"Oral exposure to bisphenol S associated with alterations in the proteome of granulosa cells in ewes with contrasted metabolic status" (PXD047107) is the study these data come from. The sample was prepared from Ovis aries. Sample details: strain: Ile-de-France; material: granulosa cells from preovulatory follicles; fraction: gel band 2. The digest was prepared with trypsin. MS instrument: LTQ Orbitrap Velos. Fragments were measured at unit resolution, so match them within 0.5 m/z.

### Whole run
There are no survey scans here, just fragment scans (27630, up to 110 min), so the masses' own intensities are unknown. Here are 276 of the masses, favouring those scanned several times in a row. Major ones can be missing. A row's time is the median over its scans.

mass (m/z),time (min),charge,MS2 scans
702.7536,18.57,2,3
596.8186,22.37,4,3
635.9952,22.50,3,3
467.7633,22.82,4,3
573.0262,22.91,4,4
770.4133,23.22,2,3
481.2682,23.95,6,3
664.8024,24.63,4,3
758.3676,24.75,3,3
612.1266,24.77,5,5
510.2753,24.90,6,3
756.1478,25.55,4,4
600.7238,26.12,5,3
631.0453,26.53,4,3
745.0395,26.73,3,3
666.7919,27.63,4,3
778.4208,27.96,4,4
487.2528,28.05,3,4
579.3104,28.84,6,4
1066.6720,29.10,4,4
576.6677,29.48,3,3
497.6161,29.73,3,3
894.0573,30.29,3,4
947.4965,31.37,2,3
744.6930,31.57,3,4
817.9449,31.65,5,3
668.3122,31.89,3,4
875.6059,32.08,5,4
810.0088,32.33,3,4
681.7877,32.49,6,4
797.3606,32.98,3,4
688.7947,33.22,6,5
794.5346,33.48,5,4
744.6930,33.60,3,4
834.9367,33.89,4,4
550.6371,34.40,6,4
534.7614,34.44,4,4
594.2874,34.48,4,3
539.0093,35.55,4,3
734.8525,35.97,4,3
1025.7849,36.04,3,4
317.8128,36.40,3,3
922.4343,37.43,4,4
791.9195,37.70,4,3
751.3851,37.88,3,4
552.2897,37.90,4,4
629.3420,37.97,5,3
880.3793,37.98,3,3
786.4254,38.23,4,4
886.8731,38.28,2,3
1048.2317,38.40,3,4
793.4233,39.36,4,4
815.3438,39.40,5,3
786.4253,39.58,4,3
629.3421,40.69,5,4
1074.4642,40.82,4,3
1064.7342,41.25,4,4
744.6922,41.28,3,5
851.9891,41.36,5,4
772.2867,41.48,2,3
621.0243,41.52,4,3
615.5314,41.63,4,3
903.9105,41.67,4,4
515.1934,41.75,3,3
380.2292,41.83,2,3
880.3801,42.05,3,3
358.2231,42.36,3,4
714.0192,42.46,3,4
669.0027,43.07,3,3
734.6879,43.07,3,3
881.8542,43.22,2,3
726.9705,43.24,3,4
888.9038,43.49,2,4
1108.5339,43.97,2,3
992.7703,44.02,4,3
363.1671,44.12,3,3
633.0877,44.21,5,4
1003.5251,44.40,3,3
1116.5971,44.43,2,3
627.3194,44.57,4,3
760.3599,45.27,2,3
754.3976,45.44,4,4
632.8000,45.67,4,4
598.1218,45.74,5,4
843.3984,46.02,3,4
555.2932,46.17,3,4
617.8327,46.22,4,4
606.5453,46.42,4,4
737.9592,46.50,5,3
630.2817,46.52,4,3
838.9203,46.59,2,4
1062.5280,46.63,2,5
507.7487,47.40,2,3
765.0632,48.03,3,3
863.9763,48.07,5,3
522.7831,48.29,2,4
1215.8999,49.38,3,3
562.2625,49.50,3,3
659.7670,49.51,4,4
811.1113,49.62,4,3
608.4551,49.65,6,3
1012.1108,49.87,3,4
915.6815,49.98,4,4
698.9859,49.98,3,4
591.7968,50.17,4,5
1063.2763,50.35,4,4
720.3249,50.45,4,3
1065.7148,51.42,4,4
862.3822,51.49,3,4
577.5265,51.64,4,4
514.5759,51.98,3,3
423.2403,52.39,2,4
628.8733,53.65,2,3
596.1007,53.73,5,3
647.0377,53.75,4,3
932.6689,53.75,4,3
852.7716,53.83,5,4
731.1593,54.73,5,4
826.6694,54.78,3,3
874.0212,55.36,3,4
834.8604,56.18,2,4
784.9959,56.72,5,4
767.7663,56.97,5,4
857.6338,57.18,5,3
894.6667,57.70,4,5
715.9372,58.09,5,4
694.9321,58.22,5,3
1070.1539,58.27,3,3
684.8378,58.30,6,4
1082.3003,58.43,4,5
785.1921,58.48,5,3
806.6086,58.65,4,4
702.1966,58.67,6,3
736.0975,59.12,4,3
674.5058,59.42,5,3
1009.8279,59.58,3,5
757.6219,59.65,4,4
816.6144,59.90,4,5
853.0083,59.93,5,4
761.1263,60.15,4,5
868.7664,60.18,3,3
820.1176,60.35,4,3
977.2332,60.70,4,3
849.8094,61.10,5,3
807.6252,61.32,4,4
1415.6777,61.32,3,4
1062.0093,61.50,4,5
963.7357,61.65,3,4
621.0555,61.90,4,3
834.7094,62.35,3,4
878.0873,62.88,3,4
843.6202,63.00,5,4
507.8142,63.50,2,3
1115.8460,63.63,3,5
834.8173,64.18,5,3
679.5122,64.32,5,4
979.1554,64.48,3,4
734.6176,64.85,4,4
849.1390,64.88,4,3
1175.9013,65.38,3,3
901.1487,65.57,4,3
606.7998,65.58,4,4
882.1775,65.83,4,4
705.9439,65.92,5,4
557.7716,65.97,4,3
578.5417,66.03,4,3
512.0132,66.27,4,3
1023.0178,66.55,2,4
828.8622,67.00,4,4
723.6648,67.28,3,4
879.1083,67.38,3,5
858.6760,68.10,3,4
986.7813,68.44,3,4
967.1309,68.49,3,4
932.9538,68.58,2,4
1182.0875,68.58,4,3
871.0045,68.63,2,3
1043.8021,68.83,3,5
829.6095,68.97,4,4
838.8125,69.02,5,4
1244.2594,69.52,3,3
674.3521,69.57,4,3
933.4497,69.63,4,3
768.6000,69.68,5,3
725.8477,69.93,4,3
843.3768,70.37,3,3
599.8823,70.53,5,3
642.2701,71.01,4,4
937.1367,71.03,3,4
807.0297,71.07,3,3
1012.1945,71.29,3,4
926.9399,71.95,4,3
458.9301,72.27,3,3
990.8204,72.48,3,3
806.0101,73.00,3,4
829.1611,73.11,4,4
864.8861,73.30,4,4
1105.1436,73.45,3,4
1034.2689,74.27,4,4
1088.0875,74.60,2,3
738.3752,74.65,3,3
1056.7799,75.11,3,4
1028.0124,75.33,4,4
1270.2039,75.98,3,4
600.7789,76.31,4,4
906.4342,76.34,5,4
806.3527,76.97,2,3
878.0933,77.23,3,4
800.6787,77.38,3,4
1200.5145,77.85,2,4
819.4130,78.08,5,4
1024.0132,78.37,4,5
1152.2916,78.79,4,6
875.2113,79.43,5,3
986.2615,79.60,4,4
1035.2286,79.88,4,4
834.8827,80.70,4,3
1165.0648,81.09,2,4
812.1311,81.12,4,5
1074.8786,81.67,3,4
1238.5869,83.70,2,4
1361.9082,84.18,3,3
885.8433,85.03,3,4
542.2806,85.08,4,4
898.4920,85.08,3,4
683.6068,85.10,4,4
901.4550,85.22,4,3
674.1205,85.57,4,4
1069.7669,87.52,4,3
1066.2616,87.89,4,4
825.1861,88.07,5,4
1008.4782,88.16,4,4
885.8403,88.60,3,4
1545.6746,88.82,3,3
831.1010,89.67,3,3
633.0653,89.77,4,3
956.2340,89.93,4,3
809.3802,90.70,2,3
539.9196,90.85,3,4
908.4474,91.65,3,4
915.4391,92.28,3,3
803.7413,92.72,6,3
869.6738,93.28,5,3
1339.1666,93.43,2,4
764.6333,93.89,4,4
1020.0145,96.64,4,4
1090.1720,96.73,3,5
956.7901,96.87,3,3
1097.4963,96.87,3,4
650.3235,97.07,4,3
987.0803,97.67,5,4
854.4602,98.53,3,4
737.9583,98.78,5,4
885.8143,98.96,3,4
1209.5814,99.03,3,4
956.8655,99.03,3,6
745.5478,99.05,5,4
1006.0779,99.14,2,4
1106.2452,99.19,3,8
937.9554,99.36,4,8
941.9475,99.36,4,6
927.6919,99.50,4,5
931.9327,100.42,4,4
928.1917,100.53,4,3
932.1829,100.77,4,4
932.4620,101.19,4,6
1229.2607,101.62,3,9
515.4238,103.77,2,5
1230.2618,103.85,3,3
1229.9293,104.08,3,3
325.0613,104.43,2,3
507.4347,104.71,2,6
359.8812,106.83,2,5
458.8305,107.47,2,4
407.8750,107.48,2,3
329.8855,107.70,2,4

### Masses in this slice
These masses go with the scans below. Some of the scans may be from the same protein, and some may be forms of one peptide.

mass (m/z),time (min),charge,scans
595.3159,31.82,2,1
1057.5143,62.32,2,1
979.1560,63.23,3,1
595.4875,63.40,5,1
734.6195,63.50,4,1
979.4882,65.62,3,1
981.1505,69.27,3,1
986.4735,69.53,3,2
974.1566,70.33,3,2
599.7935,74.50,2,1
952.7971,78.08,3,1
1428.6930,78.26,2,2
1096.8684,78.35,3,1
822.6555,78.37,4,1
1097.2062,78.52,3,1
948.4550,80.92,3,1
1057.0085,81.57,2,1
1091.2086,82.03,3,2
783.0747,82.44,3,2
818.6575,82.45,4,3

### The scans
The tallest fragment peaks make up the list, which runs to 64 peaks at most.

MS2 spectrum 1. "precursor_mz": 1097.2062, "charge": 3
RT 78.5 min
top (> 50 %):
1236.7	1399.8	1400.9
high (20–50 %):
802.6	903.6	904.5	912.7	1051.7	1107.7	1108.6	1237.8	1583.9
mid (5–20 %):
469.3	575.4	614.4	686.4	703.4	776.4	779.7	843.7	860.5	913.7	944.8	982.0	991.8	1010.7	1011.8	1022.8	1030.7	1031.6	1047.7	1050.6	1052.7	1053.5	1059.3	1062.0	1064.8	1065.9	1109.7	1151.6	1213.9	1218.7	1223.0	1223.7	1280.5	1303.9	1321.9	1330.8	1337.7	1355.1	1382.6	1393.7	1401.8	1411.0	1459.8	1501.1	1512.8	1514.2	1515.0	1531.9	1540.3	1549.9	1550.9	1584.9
Ranking:
1. LLIEMEDWKGDKVM(+15.99)AIYEGFTVQNEANK via the M+2 peak 98%
Source protein: Fibrinogen beta chain (JEQ12_007054, A0A836CUX2)
Peak assignments: y5 575.4, y6 703.4, y7 802.6, y8 903.6, y9 1050.6, y10 1107.7, y11 1236.7, y12 1399.8, y13 1512.8, y14 1583.9, y21++ 1223.0, y22++ 1280.5, b8 1030.7, b11 1330.8, b13++ 779.7, y6-NH3 686.4, y11-H2O 1218.7, y8 iso1 904.5, y10 iso1 1108.6, y11 iso1 1237.8, y12 iso1 1400.9, y14 iso1 1584.9

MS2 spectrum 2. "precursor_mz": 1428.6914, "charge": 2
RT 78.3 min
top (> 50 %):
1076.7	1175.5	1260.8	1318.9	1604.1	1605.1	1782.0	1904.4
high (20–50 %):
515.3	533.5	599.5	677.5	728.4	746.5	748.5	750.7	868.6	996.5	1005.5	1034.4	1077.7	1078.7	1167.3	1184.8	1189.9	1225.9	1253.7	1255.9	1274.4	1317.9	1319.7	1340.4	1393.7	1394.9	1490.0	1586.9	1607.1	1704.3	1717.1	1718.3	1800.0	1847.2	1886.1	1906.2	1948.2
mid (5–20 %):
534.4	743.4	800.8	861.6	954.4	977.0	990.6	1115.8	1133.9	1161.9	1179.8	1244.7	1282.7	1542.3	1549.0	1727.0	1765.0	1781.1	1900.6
Ranking:
1. YC(+57.02)GIPGE(+14.02)YWLGNDKISQLTNMGPTK 30%
Source protein: Fibrinogen beta chain (JEQ12_007054, A0A836CUX2), if the peptide is right
Peak assignments: y5 533.5, y7 748.5, y8 861.6, y10 1076.7, y11 1189.9, y12 1317.9, y15 1604.1, y16 1717.1, y20++ 1133.9, b10 1253.7, b15 1781.1, y15-NH3 1586.9, y17-NH3 1886.1, a11 1282.7, y10 iso1 1077.7, y16 iso1 1718.3

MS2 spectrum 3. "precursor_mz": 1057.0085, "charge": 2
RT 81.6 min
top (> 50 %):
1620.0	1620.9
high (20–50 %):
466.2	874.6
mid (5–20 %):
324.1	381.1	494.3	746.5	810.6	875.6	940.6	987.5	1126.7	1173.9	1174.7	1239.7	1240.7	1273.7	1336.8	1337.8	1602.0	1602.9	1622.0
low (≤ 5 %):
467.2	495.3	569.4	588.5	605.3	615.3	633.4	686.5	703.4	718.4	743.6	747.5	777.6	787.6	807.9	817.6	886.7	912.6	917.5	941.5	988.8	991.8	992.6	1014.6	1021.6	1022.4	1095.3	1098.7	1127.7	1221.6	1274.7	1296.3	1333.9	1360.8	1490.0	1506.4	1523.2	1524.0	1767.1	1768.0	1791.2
Ranking:
1. YC(+57.02)GIPGEYWLGNDKISQL 99%
Source protein: Fibrinogen beta chain (JEQ12_007054, A0A836CUX2)
Peak assignments: y5 588.5, y6 703.4, y7 817.6, y8 874.6, y9 987.5, y10 1173.9, y11 1336.8, y14 1620.0, y14++ 810.6, b2 324.1, b3 381.1, b4 494.3, b7 777.6, b8 940.6, b9 1126.7, b10 1239.7, b15 1767.1, y6-NH3 686.5, y14-H2O 1602.0, y14-NH3 1602.9, b10-H2O 1221.6, a4 466.2, a8 912.6, b4 iso1 495.3, y8 iso1 875.6, b8 iso1 941.5, b9 iso1 1127.7, y10 iso1 1174.7, b10 iso1 1240.7, y11 iso1 1337.8, y14 iso1 1620.9, b15 iso1 1768.0

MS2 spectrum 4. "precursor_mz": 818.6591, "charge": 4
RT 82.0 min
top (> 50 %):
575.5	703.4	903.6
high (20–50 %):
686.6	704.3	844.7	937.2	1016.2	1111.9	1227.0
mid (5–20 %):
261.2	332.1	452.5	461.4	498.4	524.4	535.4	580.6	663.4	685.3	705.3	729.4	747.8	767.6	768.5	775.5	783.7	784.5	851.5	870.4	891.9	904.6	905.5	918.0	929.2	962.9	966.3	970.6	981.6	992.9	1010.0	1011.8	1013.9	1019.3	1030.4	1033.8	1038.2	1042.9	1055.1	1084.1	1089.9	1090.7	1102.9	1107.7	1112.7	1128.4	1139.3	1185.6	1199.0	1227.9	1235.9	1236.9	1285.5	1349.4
Ranking:
1. LLIEMEDWKGDKVMAIYEGFTVQNEANK 99%
Source protein: Fibrinogen beta chain (JEQ12_007054, A0A836CUX2)
Peak assignments: y2 261.2, y3 332.1, y4 461.4, y5 575.5, y6 703.4, y8 903.6, y8++ 452.5, y10 1107.7, y11 1236.9, y18+++ 686.6, y23+++ 891.9, y26+++ 1016.2, b6 729.4, b7 844.7, b16++ 937.2, b19++ 1111.9, b21++ 1235.9, b22++ 1285.5, b23++ 1349.4, b27+++ 1042.9, y9-NH3 1033.8, y14-H2O++ 783.7, y20-H2O++ 1112.7, b19-H2O++ 1102.9, b21-H2O++ 1227.0, y6 iso1 704.3, y8 iso1 904.6

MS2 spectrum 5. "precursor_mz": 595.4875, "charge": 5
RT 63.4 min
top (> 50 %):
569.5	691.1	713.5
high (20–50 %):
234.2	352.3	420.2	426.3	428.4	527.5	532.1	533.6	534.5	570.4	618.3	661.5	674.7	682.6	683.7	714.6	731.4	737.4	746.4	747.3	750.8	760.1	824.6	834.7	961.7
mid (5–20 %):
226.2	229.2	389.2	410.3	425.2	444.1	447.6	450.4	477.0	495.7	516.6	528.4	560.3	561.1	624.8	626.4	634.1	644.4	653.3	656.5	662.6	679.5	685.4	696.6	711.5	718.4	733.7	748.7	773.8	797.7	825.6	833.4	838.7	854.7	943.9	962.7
Ranking: unassigned

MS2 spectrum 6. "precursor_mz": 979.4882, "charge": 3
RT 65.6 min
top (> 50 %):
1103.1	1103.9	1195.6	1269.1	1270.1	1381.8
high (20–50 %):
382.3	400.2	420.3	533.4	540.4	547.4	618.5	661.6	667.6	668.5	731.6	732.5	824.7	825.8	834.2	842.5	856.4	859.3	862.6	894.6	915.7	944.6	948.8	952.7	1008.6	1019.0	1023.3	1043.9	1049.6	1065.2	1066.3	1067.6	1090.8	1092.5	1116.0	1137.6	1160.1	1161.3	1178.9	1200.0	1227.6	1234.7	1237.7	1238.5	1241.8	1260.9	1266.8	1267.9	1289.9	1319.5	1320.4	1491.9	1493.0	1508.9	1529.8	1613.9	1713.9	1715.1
Ranking:
1. GDKVM(+15.99)AIYEGFTVQN(+0.98)EANKYQLSVSK 65%
2. GDKVM(+15.99)AIYEGFTVQNEAN(+0.98)KYQLSVSK 20%
3. GDKVM(+15.99)AIYEGFTVQNEANKYQLSVSK via the M+1 peak 5%
Source protein: Fibrinogen beta chain (JEQ12_007054, A0A836CUX2)
Peak assignments (first sequence): y4 420.3, y5 533.4, y6 661.6, y7 824.7, y8 952.7, y10 1137.6, y11 1266.8, y12 1381.8, y19++ 1103.9, y20++ 1160.1, y21++ 1195.6, y22++ 1269.1, b4 400.2, b5 547.4, b6 618.5, b7 731.6, b8 894.6, b11 1227.6, y9-NH3 1049.6, y17-H2O++ 948.8, b4-H2O 382.3, b7 iso1 732.5, y11 iso1 1267.9

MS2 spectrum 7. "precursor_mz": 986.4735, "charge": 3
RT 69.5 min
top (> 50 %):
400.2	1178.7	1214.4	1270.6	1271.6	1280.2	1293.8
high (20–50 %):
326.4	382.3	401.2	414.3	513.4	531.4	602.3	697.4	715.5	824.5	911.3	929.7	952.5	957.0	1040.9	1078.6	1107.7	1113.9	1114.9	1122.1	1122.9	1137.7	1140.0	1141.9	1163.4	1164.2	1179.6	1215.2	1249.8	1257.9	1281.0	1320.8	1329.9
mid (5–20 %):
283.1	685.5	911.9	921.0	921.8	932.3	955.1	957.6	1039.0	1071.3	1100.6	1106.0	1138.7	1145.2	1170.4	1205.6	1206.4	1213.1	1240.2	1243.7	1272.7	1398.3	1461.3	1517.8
Ranking:
1. GDKVMAIYEGFTVQNEANKYQLSVSK plus a calcium ion in place of two protons (+37.947 Da), site not determined 40%
Source protein: Fibrinogen beta chain (JEQ12_007054, A0A836CUX2), if the peptide is right
Peak assignments: y7 824.5, y8 952.5, y10 1137.7, y17++ 957.0, y18++ 1040.9, y19++ 1122.1, y20++ 1178.7, y21++ 1214.4, b4 400.2, b5 531.4, b6 602.3, b7 715.5, b16++ 911.3, b21++ 1213.1, b3-H2O 283.1, b4-H2O 382.3, b5-H2O 513.4, b7-H2O 697.4, b20-H2O++ 1140.0, b11 or y11-NH3 1249.8, b4 iso1 401.2

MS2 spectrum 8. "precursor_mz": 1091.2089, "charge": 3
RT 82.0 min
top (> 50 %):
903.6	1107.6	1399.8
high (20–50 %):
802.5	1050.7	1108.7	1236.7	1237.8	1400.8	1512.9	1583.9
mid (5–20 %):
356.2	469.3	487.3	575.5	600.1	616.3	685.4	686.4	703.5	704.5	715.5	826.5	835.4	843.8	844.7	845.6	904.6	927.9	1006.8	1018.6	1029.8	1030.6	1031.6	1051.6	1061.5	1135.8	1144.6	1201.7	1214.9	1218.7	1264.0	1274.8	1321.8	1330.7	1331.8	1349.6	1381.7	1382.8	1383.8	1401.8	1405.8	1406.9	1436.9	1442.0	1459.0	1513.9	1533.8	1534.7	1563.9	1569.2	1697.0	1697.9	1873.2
The same neutral mass as scan 4, at another charge and at about the same time. The peaks in common include that scan's b7, b23++, y5, y6, y8, y10 and y11.
Ranking:
1. LLIEMEDWKGDKVMAIYEGFTVQNEANK 99%
Source protein: Fibrinogen beta chain (JEQ12_007054, A0A836CUX2)
Peak assignments: y5 575.5, y6 703.5, y7 802.5, y8 903.6, y9 1050.7, y10 1107.6, y11 1236.7, y12 1399.8, y13 1512.9, y14 1583.9, y21++ 1214.9, b4 469.3, b7 844.7, b8 1030.6, b11 1330.7, b12 1459.0, b16 1873.2, b17++ 1018.6, b23++ 1349.6, y6-H2O 685.4, y11-H2O 1218.7, y12-H2O 1381.7, y12-NH3 1382.8, b7-H2O 826.5, y6-NH3 or y18+++ 686.4, y8 iso1 904.6, b8 iso1 1031.6, y9 iso1 1051.6, y10 iso1 1108.7, y11 iso1 1237.8, b11 iso1 1331.8, y12-NH3 iso1 1383.8, y12 iso1 1400.8, y13 iso1 1513.9

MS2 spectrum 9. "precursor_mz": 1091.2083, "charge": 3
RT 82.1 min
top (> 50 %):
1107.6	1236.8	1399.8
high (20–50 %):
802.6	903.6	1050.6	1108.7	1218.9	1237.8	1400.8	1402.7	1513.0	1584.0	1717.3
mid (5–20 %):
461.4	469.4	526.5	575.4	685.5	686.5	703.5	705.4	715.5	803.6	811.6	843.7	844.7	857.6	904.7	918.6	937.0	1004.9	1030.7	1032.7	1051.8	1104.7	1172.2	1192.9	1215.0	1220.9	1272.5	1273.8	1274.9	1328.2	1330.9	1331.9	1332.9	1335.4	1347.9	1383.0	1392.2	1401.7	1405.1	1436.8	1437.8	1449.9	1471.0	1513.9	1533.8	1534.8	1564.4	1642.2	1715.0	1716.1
The same precursor as scan 8 and at about the same time. Recurring here: that scan's y8, y9, y10, y11, y12, y13, y14 and y21++.
Ranking:
1. LLIEMEDWKGDKVMAIYEGFTVQNEANK 99%
Source protein: Fibrinogen beta chain (JEQ12_007054, A0A836CUX2)
Peak assignments: y4 461.4, y5 575.4, y6 703.5, y7 802.6, y8 903.6, y9 1050.6, y10 1107.6, y11 1236.8, y12 1399.8, y13 1513.0, y14 1584.0, y15 1715.0, y21++ 1215.0, y22++ 1272.5, b4 469.4, b8 1030.7, b11 1330.9, b16++ 937.0, b25++ 1471.0, b26+++ 1004.9, y6-H2O 685.5, y9-H2O 1032.7, y6-NH3 or y18+++ 686.5, y8 iso1 904.7, y9 iso1 1051.8, y10 iso1 1108.7, y11 iso1 1237.8, b11 iso1 1331.9, y12 iso1 1400.8, y13 iso1 1513.9, y15 iso1 1716.1

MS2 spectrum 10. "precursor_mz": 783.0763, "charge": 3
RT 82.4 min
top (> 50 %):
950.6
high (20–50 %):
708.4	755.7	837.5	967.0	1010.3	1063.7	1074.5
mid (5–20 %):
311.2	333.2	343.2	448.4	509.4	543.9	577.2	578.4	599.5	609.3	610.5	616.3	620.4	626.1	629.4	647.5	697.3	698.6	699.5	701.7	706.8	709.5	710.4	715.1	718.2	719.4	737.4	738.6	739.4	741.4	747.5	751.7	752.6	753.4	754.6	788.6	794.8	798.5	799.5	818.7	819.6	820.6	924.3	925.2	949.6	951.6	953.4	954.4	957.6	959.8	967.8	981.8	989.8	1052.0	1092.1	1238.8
Ranking:
1. ISQLTNMGPTKLLIEMEDWK 99%
Source protein: Fibrinogen beta chain (JEQ12_007054, A0A836CUX2)
Peak assignments: y2 333.2, y3 448.4, y4 577.2, y5 708.4, y6 837.5, y7 950.6, y8 1063.7, y17++ 1010.3, y18++ 1074.5, b7 788.6, b3-H2O 311.2, b15++ or y6-NH3 820.6, y5 iso1 709.5, y7 iso1 951.6

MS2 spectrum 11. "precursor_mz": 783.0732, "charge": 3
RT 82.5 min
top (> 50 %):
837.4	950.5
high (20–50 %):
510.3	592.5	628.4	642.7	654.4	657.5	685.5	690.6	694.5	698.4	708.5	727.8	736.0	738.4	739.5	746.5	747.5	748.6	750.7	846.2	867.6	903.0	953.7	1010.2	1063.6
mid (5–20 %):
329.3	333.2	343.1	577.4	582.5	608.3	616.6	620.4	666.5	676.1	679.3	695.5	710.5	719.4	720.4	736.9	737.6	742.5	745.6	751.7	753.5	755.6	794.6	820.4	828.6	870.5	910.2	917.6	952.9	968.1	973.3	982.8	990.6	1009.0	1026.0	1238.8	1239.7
The same precursor as scan 10 and at about the same time. The peaks in common include scan 10's y2, y4, y5, y6, y7, y8 and y17++.
Ranking:
1. ISQLTNMGPTKLLIEMEDWK 99%
Source protein: Fibrinogen beta chain (JEQ12_007054, A0A836CUX2)
Peak assignments: y2 333.2, y4 577.4, y5 708.5, y6 837.4, y7 950.5, y8 1063.6, y14++ 846.2, y15++ 903.0, y16++ 953.7, y17++ 1010.2, b3 329.3, b6 657.5, b13-H2O++ 690.6, y6-NH3 or b15++ 820.4

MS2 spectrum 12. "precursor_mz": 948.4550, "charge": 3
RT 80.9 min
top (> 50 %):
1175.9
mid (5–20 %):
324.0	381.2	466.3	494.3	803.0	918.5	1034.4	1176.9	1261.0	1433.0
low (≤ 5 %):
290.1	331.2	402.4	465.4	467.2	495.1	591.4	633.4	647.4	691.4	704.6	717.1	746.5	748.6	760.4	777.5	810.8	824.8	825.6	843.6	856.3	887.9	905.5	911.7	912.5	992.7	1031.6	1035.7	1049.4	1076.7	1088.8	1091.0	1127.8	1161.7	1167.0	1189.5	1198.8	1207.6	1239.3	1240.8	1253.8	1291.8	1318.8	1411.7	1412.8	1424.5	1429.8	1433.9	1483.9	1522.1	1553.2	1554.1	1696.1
Relative to scan 3, this peptide measures about 730.34 Da heavier. Shared peaks include scan 3's b2, b3 and b4. Shifted by that mass, divided by the ion's charge: scan 3's y14++ to 1175.9 (y21++ here).
Ranking:
1. YC(+57.02)GIPGEYWLGN(+0.98)DKISQLTNMGPTK 95%
Source protein: Fibrinogen beta chain (JEQ12_007054, A0A836CUX2)
Peak assignments: y6 647.4, y7 748.6, y10 1076.7, y11 1189.5, y13 1433.0, y15++ 803.0, y18++ 1034.4, y21++ 1175.9, y23++ 1261.0, b2 324.0, b3 381.2, b4 494.3, b12 1411.7, a4 466.3, b4 iso1 495.1, b12 iso1 1412.8, y13 iso1 1433.9

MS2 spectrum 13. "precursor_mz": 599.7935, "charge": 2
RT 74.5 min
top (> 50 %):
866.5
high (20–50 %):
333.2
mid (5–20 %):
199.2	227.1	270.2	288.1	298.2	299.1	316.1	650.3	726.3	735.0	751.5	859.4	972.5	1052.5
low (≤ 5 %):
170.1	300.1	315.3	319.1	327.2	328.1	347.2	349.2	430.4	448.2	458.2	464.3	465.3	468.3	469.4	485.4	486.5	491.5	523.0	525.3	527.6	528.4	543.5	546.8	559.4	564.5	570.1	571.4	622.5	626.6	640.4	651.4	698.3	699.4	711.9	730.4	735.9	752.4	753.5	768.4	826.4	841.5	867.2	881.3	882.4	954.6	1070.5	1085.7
Ranking:
1. LLIEMEDWK and a sodium ion in place of a proton (+21.982 Da), position not fixed by the fragments 90%
Source protein: Fibrinogen beta chain (JEQ12_007054, A0A836CUX2)
Peak assignments: y2 333.2, y3 448.2, y5 730.4, y6 859.4, y7 972.5, b2 227.1, b4 469.4, b6 751.5, b7 866.5, b8 1052.5, y2-H2O 315.3, y2-NH3 316.1, y6-H2O 841.5, a2 199.2, b6 iso1 752.4

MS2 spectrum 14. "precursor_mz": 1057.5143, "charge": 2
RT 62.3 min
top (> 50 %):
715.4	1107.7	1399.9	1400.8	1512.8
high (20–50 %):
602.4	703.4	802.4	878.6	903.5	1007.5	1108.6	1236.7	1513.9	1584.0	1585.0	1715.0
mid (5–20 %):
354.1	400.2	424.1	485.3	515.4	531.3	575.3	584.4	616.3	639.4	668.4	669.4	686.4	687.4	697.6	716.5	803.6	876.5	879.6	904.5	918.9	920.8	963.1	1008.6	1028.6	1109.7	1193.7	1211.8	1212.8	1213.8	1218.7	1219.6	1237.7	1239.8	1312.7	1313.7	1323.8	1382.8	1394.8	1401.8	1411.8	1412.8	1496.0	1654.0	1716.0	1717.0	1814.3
Relative to scan 9, the neutral mass is about 1157.59 Da lighter. The peaks in common include scan 9's y7, y8, y10, y11, y12, y13, y14 and y15.
Ranking:
1. GDKVMAIYEGFTVQNEANK 99%
Source protein: Fibrinogen beta chain (JEQ12_007054, A0A836CUX2)
Peak assignments: y5 575.3, y6 703.4, y7 802.4, y8 903.5, y10 1107.7, y11 1236.7, y12 1399.9, y13 1512.8, y14 1584.0, y15 1715.0, b4 400.2, b5 531.3, b6 602.4, b7 715.4, b8 878.6, b9 1007.5, b11 1211.8, b12 1312.7, b13 1411.8, b15 1654.0, y6-NH3 686.4, y11-H2O 1218.7, y11-NH3 1219.6, y12-NH3 1382.8, b6-H2O 584.4, b11-H2O 1193.7, b13-NH3 1394.8, b7-H2O or b13-H2O++ 697.6, b7 iso1 716.5, y7 iso1 803.6, y8 iso1 904.5, b9 iso1 1008.6, y10 iso1 1108.6, y11 iso1 1237.7, b12 iso1 1313.7, y12 iso1 1400.8, b13 iso1 1412.8, y13 iso1 1513.9, y14 iso1 1585.0, y15 iso1 1716.0

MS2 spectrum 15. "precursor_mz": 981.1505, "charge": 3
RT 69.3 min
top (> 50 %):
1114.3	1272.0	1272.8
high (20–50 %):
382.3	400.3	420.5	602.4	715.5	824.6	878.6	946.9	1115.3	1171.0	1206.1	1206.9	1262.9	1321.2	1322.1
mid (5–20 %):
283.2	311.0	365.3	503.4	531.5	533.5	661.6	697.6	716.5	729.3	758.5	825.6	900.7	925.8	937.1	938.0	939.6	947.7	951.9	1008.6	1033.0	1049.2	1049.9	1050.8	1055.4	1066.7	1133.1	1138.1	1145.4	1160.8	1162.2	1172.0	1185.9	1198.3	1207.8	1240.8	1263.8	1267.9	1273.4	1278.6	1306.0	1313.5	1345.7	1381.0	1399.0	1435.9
Against scan 14, this peptide measures about 827.42 Da heavier. The peaks in common include scan 14's b4, b5, b6, b7 and b8.
Ranking:
1. GDKVMAIYEGFTVQNEANKYQLSVSK and a sodium ion in place of a proton (+21.982 Da), position not fixed by the fragments 90%
Source protein: Fibrinogen beta chain (JEQ12_007054, A0A836CUX2)
Peak assignments: y4 420.5, y5 533.5, y6 661.6, y7 824.6, y9 1066.7, y12 1381.0, y19++ 1114.3, y20++ 1171.0, y22++ 1272.0, y23++ 1321.2, b4 400.3, b5 531.5, b6 602.4, b7 715.5, b8 878.6, b4-H2O 382.3, b7-H2O 697.6, b7 iso1 716.5, y7 iso1 825.6

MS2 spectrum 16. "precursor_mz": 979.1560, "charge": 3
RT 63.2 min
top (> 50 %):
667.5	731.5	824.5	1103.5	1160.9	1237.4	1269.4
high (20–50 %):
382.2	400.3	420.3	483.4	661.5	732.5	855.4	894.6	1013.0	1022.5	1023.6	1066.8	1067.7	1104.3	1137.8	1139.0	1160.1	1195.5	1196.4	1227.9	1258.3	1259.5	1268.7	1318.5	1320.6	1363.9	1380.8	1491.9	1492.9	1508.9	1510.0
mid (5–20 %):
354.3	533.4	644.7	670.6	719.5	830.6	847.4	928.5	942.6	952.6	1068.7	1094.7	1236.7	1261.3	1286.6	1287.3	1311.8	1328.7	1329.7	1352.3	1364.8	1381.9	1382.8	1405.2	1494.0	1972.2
Relative to scan 15, this peptide measures about 5.98 Da lighter. The peaks in common include scan 15's b4, y4, y5, y6, y7, y9 and y12. Shifted by that mass, divided by the ion's charge: scan 15's y22++ to 1268.7, y23++ to 1318.5.
Ranking:
1. GDKVM(+15.99)AIYEGFTVQNEANKYQLSVSK 99%
Source protein: Fibrinogen beta chain (JEQ12_007054, A0A836CUX2)
Peak assignments: y4 420.3, y5 533.4, y6 661.5, y7 824.5, y8 952.6, y9 1066.8, y10 1137.8, y12 1380.8, y13 1508.9, y15++ 855.4, y16++ 928.5, y19++ 1103.5, y21++ 1195.5, y22++ 1268.7, y23++ 1318.5, b4 400.3, b7 731.5, b8 894.6, b12 1328.7, b4-H2O 382.2, b12-NH3 1311.8, b7 iso1 732.5, b12 iso1 1329.7, y12 iso1 1381.9, y13 iso1 1510.0

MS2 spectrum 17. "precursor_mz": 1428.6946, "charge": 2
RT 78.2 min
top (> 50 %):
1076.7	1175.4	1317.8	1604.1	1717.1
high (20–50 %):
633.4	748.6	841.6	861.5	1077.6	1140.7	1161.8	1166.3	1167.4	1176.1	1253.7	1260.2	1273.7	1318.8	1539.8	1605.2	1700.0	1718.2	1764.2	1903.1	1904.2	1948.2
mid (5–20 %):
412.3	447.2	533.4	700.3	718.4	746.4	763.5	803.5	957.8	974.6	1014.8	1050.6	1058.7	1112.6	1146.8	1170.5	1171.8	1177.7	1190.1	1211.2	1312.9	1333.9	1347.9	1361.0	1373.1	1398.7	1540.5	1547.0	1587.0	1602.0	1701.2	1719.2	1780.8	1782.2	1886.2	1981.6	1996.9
Ranking:
1. YC(+71.04)GIPGEYWLGNDKISQLTNMGPTK 70%
Source protein: Fibrinogen beta chain (JEQ12_007054, A0A836CUX2), if the peptide is right
Peak assignments: y5 533.4, y7 748.6, y8 861.5, y10 1076.7, y12 1317.8, y14 1547.0, y15 1604.1, y16 1717.1, y17 1903.1, y21++ 1175.4, y23++ 1260.2, b9 1140.7, b10 1253.7, b13 1539.8, y10-H2O 1058.7, y16-NH3 1700.0, y21-H2O++ 1166.3, a7 763.5, a9 1112.6, y10 iso1 1077.6, y12 iso1 1318.8, y15 iso1 1605.2, y16-NH3 iso1 1701.2, y16 iso1 1718.2, y17 iso1 1904.2

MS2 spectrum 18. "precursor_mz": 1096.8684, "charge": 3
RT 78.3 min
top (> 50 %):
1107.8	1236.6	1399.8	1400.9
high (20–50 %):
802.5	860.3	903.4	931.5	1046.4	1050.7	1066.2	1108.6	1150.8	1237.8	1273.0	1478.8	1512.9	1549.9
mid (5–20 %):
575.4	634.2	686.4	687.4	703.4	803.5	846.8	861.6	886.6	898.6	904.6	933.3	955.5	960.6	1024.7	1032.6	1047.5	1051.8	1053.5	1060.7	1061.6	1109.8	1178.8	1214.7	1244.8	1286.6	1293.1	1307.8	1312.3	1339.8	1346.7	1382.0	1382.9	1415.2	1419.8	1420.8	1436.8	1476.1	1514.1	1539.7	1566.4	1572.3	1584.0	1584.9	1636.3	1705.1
Ranking:
1. LLIEM(+15.99)EDWKGDKVMAIYEGFTVQNEANK via the M+1 peak 98%
Source protein: Fibrinogen beta chain (JEQ12_007054, A0A836CUX2)
Peak assignments: y5 575.4, y6 703.4, y7 802.5, y8 903.4, y9 1050.7, y10 1107.8, y11 1236.6, y12 1399.8, y13 1512.9, y14 1584.0, b7 860.3, b8 1046.4, b11 1346.7, b14 1705.1, b22++ 1293.1, b25++ 1478.8, y9-H2O 1032.6, y6-NH3 or y18+++ 686.4, y21++ or b10-NH3 1214.7, b8 iso1 1047.5, y9 iso1 1051.8, y10 iso1 1108.6, y11 iso1 1237.8, y12 iso1 1400.9, y13 iso1 1514.1, y14 iso1 1584.9

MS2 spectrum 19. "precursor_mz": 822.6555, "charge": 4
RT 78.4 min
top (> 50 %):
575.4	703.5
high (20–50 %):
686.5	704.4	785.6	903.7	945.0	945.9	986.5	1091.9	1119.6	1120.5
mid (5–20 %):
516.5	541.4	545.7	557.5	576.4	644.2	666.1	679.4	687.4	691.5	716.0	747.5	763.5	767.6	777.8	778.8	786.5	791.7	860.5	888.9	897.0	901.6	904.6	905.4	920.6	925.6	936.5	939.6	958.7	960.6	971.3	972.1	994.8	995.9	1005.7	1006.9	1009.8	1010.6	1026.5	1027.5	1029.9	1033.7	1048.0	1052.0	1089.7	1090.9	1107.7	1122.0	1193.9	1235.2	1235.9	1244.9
Compared with scan 4, the neutral mass is about 15.99 Da heavier. Recurring here: scan 4's y5, y6, y8 and y10. Moved by the same mass, divided by the ion's charge: that scan's b7 to 860.5, b16++ to 945.0, b19++ to 1119.6.
Ranking:
1. LLIEM(+15.99)EDWKGDKVMAIYEGFTVQNEANK 90%
2. LLIEMEDWKGDKVM(+15.99)AIYEGFTVQNEANK 10%
Source protein: Fibrinogen beta chain (JEQ12_007054, A0A836CUX2)
Peak assignments (first sequence): y5 575.4, y6 703.5, y8 903.7, y10 1107.7, y20++ 1122.0, b7 860.5, b16++ 945.0, b19++ 1119.6, y18+++ or y6-NH3 686.5, y5 iso1 576.4, y6 iso1 704.4, y8 iso1 904.6

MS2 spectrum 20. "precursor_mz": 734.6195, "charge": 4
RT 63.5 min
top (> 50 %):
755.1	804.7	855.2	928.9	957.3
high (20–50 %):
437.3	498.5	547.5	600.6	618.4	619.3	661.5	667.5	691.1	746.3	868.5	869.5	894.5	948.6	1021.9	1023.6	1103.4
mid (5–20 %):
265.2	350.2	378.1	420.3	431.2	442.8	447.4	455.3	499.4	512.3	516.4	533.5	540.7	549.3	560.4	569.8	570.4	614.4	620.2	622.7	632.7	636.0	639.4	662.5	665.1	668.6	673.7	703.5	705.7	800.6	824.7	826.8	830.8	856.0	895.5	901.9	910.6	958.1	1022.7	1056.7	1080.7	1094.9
The same neutral mass as scan 16, at another charge and at about the same time. Recurring here: that scan's b8, y4, y5, y6, y7, y15++, y16++ and y19++.
Ranking:
1. GDKVM(+15.99)AIYEGFTVQNEANKYQLSVSK 99%
Source protein: Fibrinogen beta chain (JEQ12_007054, A0A836CUX2)
Peak assignments: y4 420.3, y5 533.5, y6 661.5, y7 824.7, y12++ 691.1, y13++ 755.1, y14++ 804.7, y15++ 855.2, y16++ 928.9, y17++ 957.3, y18++ 1021.9, y19++ 1103.4, b6 618.4, b8 894.5, b9 1023.6, b9++ 512.3, b10 1080.7, b11++ 614.4, b12++ 665.1, b19++ 1056.7, y5-NH3 516.4, a7 703.5, b6 iso1 619.3, y6 iso1 662.5, b8 iso1 895.5

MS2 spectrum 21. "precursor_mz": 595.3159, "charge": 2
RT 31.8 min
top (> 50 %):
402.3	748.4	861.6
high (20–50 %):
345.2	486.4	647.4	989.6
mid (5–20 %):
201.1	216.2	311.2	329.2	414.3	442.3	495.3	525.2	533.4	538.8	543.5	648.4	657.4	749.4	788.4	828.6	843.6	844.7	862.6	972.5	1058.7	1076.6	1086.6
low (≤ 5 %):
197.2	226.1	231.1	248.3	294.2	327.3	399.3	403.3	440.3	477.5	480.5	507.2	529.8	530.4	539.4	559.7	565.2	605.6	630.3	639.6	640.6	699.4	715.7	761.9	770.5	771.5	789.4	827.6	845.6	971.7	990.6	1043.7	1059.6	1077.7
Relative to scan 12, this peptide measures about 1653.73 Da lighter. Recurring here: that scan's y6, y7 and y10.
Ranking:
1. ISQLTNMGPTK 99%
Source protein: Fibrinogen beta chain (JEQ12_007054, A0A836CUX2)
Peak assignments: y2 248.3, y3 345.2, y4 402.3, y5 533.4, y6 647.4, y7 748.4, y8 861.6, y9 989.6, y9++ 495.3, y10 1076.6, y10++ 538.8, b2 201.1, b3 329.2, b4 442.3, b5 543.5, b6 657.4, b7 788.4, b10 1043.7, y2-NH3 231.1, y3-H2O 327.3, y6-NH3 630.3, y9-NH3 972.5, y9-H2O++ 486.4, y10-H2O 1058.7, b3-H2O 311.2, b5-H2O 525.2, b7-H2O 770.5, a4 414.3, y4 iso1 403.3, y6 iso1 648.4, y7 iso1 749.4, b7 iso1 789.4, y8 iso1 862.6, y9 iso1 990.6, y10 iso1 1077.7

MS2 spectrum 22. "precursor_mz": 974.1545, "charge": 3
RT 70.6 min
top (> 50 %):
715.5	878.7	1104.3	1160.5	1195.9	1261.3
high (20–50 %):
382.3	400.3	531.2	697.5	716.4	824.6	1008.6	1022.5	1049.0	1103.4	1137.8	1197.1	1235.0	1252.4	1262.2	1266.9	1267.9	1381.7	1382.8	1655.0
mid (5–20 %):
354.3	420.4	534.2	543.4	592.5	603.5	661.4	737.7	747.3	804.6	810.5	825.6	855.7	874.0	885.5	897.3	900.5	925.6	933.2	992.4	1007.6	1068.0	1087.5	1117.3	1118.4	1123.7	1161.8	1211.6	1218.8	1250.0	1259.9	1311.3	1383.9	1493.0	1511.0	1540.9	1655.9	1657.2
Relative to scan 16, the neutral mass is about 15.00 Da lighter. Recurring here: that scan's b4, y4, y6, y7, y10, y15++, y19++ and y21++. Moved by the same mass, divided by the ion's charge: scan 16's y22++ to 1261.3.
Ranking:
1. GDKVMAIYEGFTVQN(+0.98)EANKYQLSVSK 65%
2. GDKVMAIYEGFTVQNEAN(+0.98)KYQLSVSK 30%
Source protein: Fibrinogen beta chain (JEQ12_007054, A0A836CUX2)
Peak assignments (first sequence): y4 420.4, y6 661.4, y7 824.6, y9++ 534.2, y10 1137.8, y11 1266.9, y12 1381.7, y15++ 855.7, y19++ 1103.4, y20++ 1160.5, y21++ 1195.9, y22++ 1261.3, b4 400.3, b5 531.2, b7 715.5, b8 878.7, b9 1007.6, b11 1211.6, b15 1655.0, b19++ 1049.0, y22-H2O++ 1252.4, b4-H2O 382.3, b7-H2O or b13-H2O++ 697.5, y7 iso1 825.6, y11 iso1 1267.9, b15 iso1 1655.9

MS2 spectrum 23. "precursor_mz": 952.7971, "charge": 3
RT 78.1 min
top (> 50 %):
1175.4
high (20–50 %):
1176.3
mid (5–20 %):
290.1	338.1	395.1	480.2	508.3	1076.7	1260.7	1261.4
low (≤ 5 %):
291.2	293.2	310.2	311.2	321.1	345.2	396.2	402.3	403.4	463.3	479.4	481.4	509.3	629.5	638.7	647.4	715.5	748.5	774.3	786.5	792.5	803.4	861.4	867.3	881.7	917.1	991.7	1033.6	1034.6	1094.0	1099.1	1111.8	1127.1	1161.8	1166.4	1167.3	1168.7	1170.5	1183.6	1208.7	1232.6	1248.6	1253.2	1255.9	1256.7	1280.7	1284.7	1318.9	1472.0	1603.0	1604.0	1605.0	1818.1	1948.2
Against scan 12, this peptide measures about 13.03 Da heavier. The peaks in common include scan 12's y7, y10 and y21++.
Ranking:
1. YC(+71.04)GIPGEYWLGNDKISQLTNMGPTK 75%
Source protein: Fibrinogen beta chain (JEQ12_007054, A0A836CUX2), if the peptide is right
Peak assignments: y3 345.2, y7 748.5, y8 861.4, y10 1076.7, y21++ 1175.4, b2 338.1, b3 395.1, b4 508.3, a2 310.2, a4 480.2, b3 iso1 396.2, b4 iso1 509.3

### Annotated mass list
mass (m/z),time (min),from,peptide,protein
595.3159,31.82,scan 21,ISQLTNMGPTK,Fibrinogen beta chain (A0A836CUX2)
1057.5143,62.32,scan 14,GDKVMAIYEGFTVQNEANK,Fibrinogen beta chain (A0A836CUX2)
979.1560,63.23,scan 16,GDKVM(+15.99)AIYEGFTVQNEANKYQLSVSK,Fibrinogen beta chain (A0A836CUX2)
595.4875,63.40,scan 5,not assigned,-
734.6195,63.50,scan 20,GDKVM(+15.99)AIYEGFTVQNEANKYQLSVSK,Fibrinogen beta chain (A0A836CUX2)
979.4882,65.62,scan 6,GDKVM(+15.99)AIYEGFTVQN(+0.98)EANKYQLSVSK (modification uncertain),Fibrinogen beta chain (A0A836CUX2)
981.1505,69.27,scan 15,GDKVMAIYEGFTVQNEANKYQLSVSK + a sodium ion in place of a proton (+21.982 Da) (site open),Fibrinogen beta chain (A0A836CUX2)
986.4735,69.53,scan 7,GDKVMAIYEGFTVQNEANKYQLSVSK with a calcium ion in place of two protons (+37.947 Da) (unlocalised) (only a guess),"Fibrinogen beta chain (A0A836CUX2), if the peptide is right"
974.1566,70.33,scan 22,GDKVMAIYEGFTVQN(+0.98)EANKYQLSVSK (site uncertain),Fibrinogen beta chain (A0A836CUX2)
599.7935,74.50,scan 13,LLIEMEDWK with a sodium ion in place of a proton (+21.982 Da) (unlocalised),Fibrinogen beta chain (A0A836CUX2)
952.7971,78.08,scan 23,YC(+71.04)GIPGEYWLGNDKISQLTNMGPTK (uncertain),"Fibrinogen beta chain (A0A836CUX2), if the peptide is right"
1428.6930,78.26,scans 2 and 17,YC(+71.04)GIPGEYWLGNDKISQLTNMGPTK (uncertain),"Fibrinogen beta chain (A0A836CUX2), if the peptide is right"
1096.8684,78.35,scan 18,LLIEM(+15.99)EDWKGDKVMAIYEGFTVQNEANK via the M+1 peak,Fibrinogen beta chain (A0A836CUX2)
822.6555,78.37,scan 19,LLIEM(+15.99)EDWKGDKVMAIYEGFTVQNEANK (site uncertain),Fibrinogen beta chain (A0A836CUX2)
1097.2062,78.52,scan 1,LLIEMEDWKGDKVM(+15.99)AIYEGFTVQNEANK via the M+2 peak,Fibrinogen beta chain (A0A836CUX2)
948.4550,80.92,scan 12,YC(+57.02)GIPGEYWLGN(+0.98)DKISQLTNMGPTK,Fibrinogen beta chain (A0A836CUX2)
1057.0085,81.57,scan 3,YC(+57.02)GIPGEYWLGNDKISQL,Fibrinogen beta chain (A0A836CUX2)
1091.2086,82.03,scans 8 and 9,LLIEMEDWKGDKVMAIYEGFTVQNEANK,Fibrinogen beta chain (A0A836CUX2)
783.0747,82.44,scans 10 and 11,ISQLTNMGPTKLLIEMEDWK,Fibrinogen beta chain (A0A836CUX2)
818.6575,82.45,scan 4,LLIEMEDWKGDKVMAIYEGFTVQNEANK,Fibrinogen beta chain (A0A836CUX2)

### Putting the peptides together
- Scans 1, 3, 4, 6, 8, 9, 10, 11, 12, 13, 14, 15, 16, 18, 19, 20, 21 and 22: 8 peptides of Fibrinogen beta chain (JEQ12_007054, A0A836CUX2). These scans cover residues 318-377 of its 494 residues. Scans 2, 7, 17 and 23 may belong here too.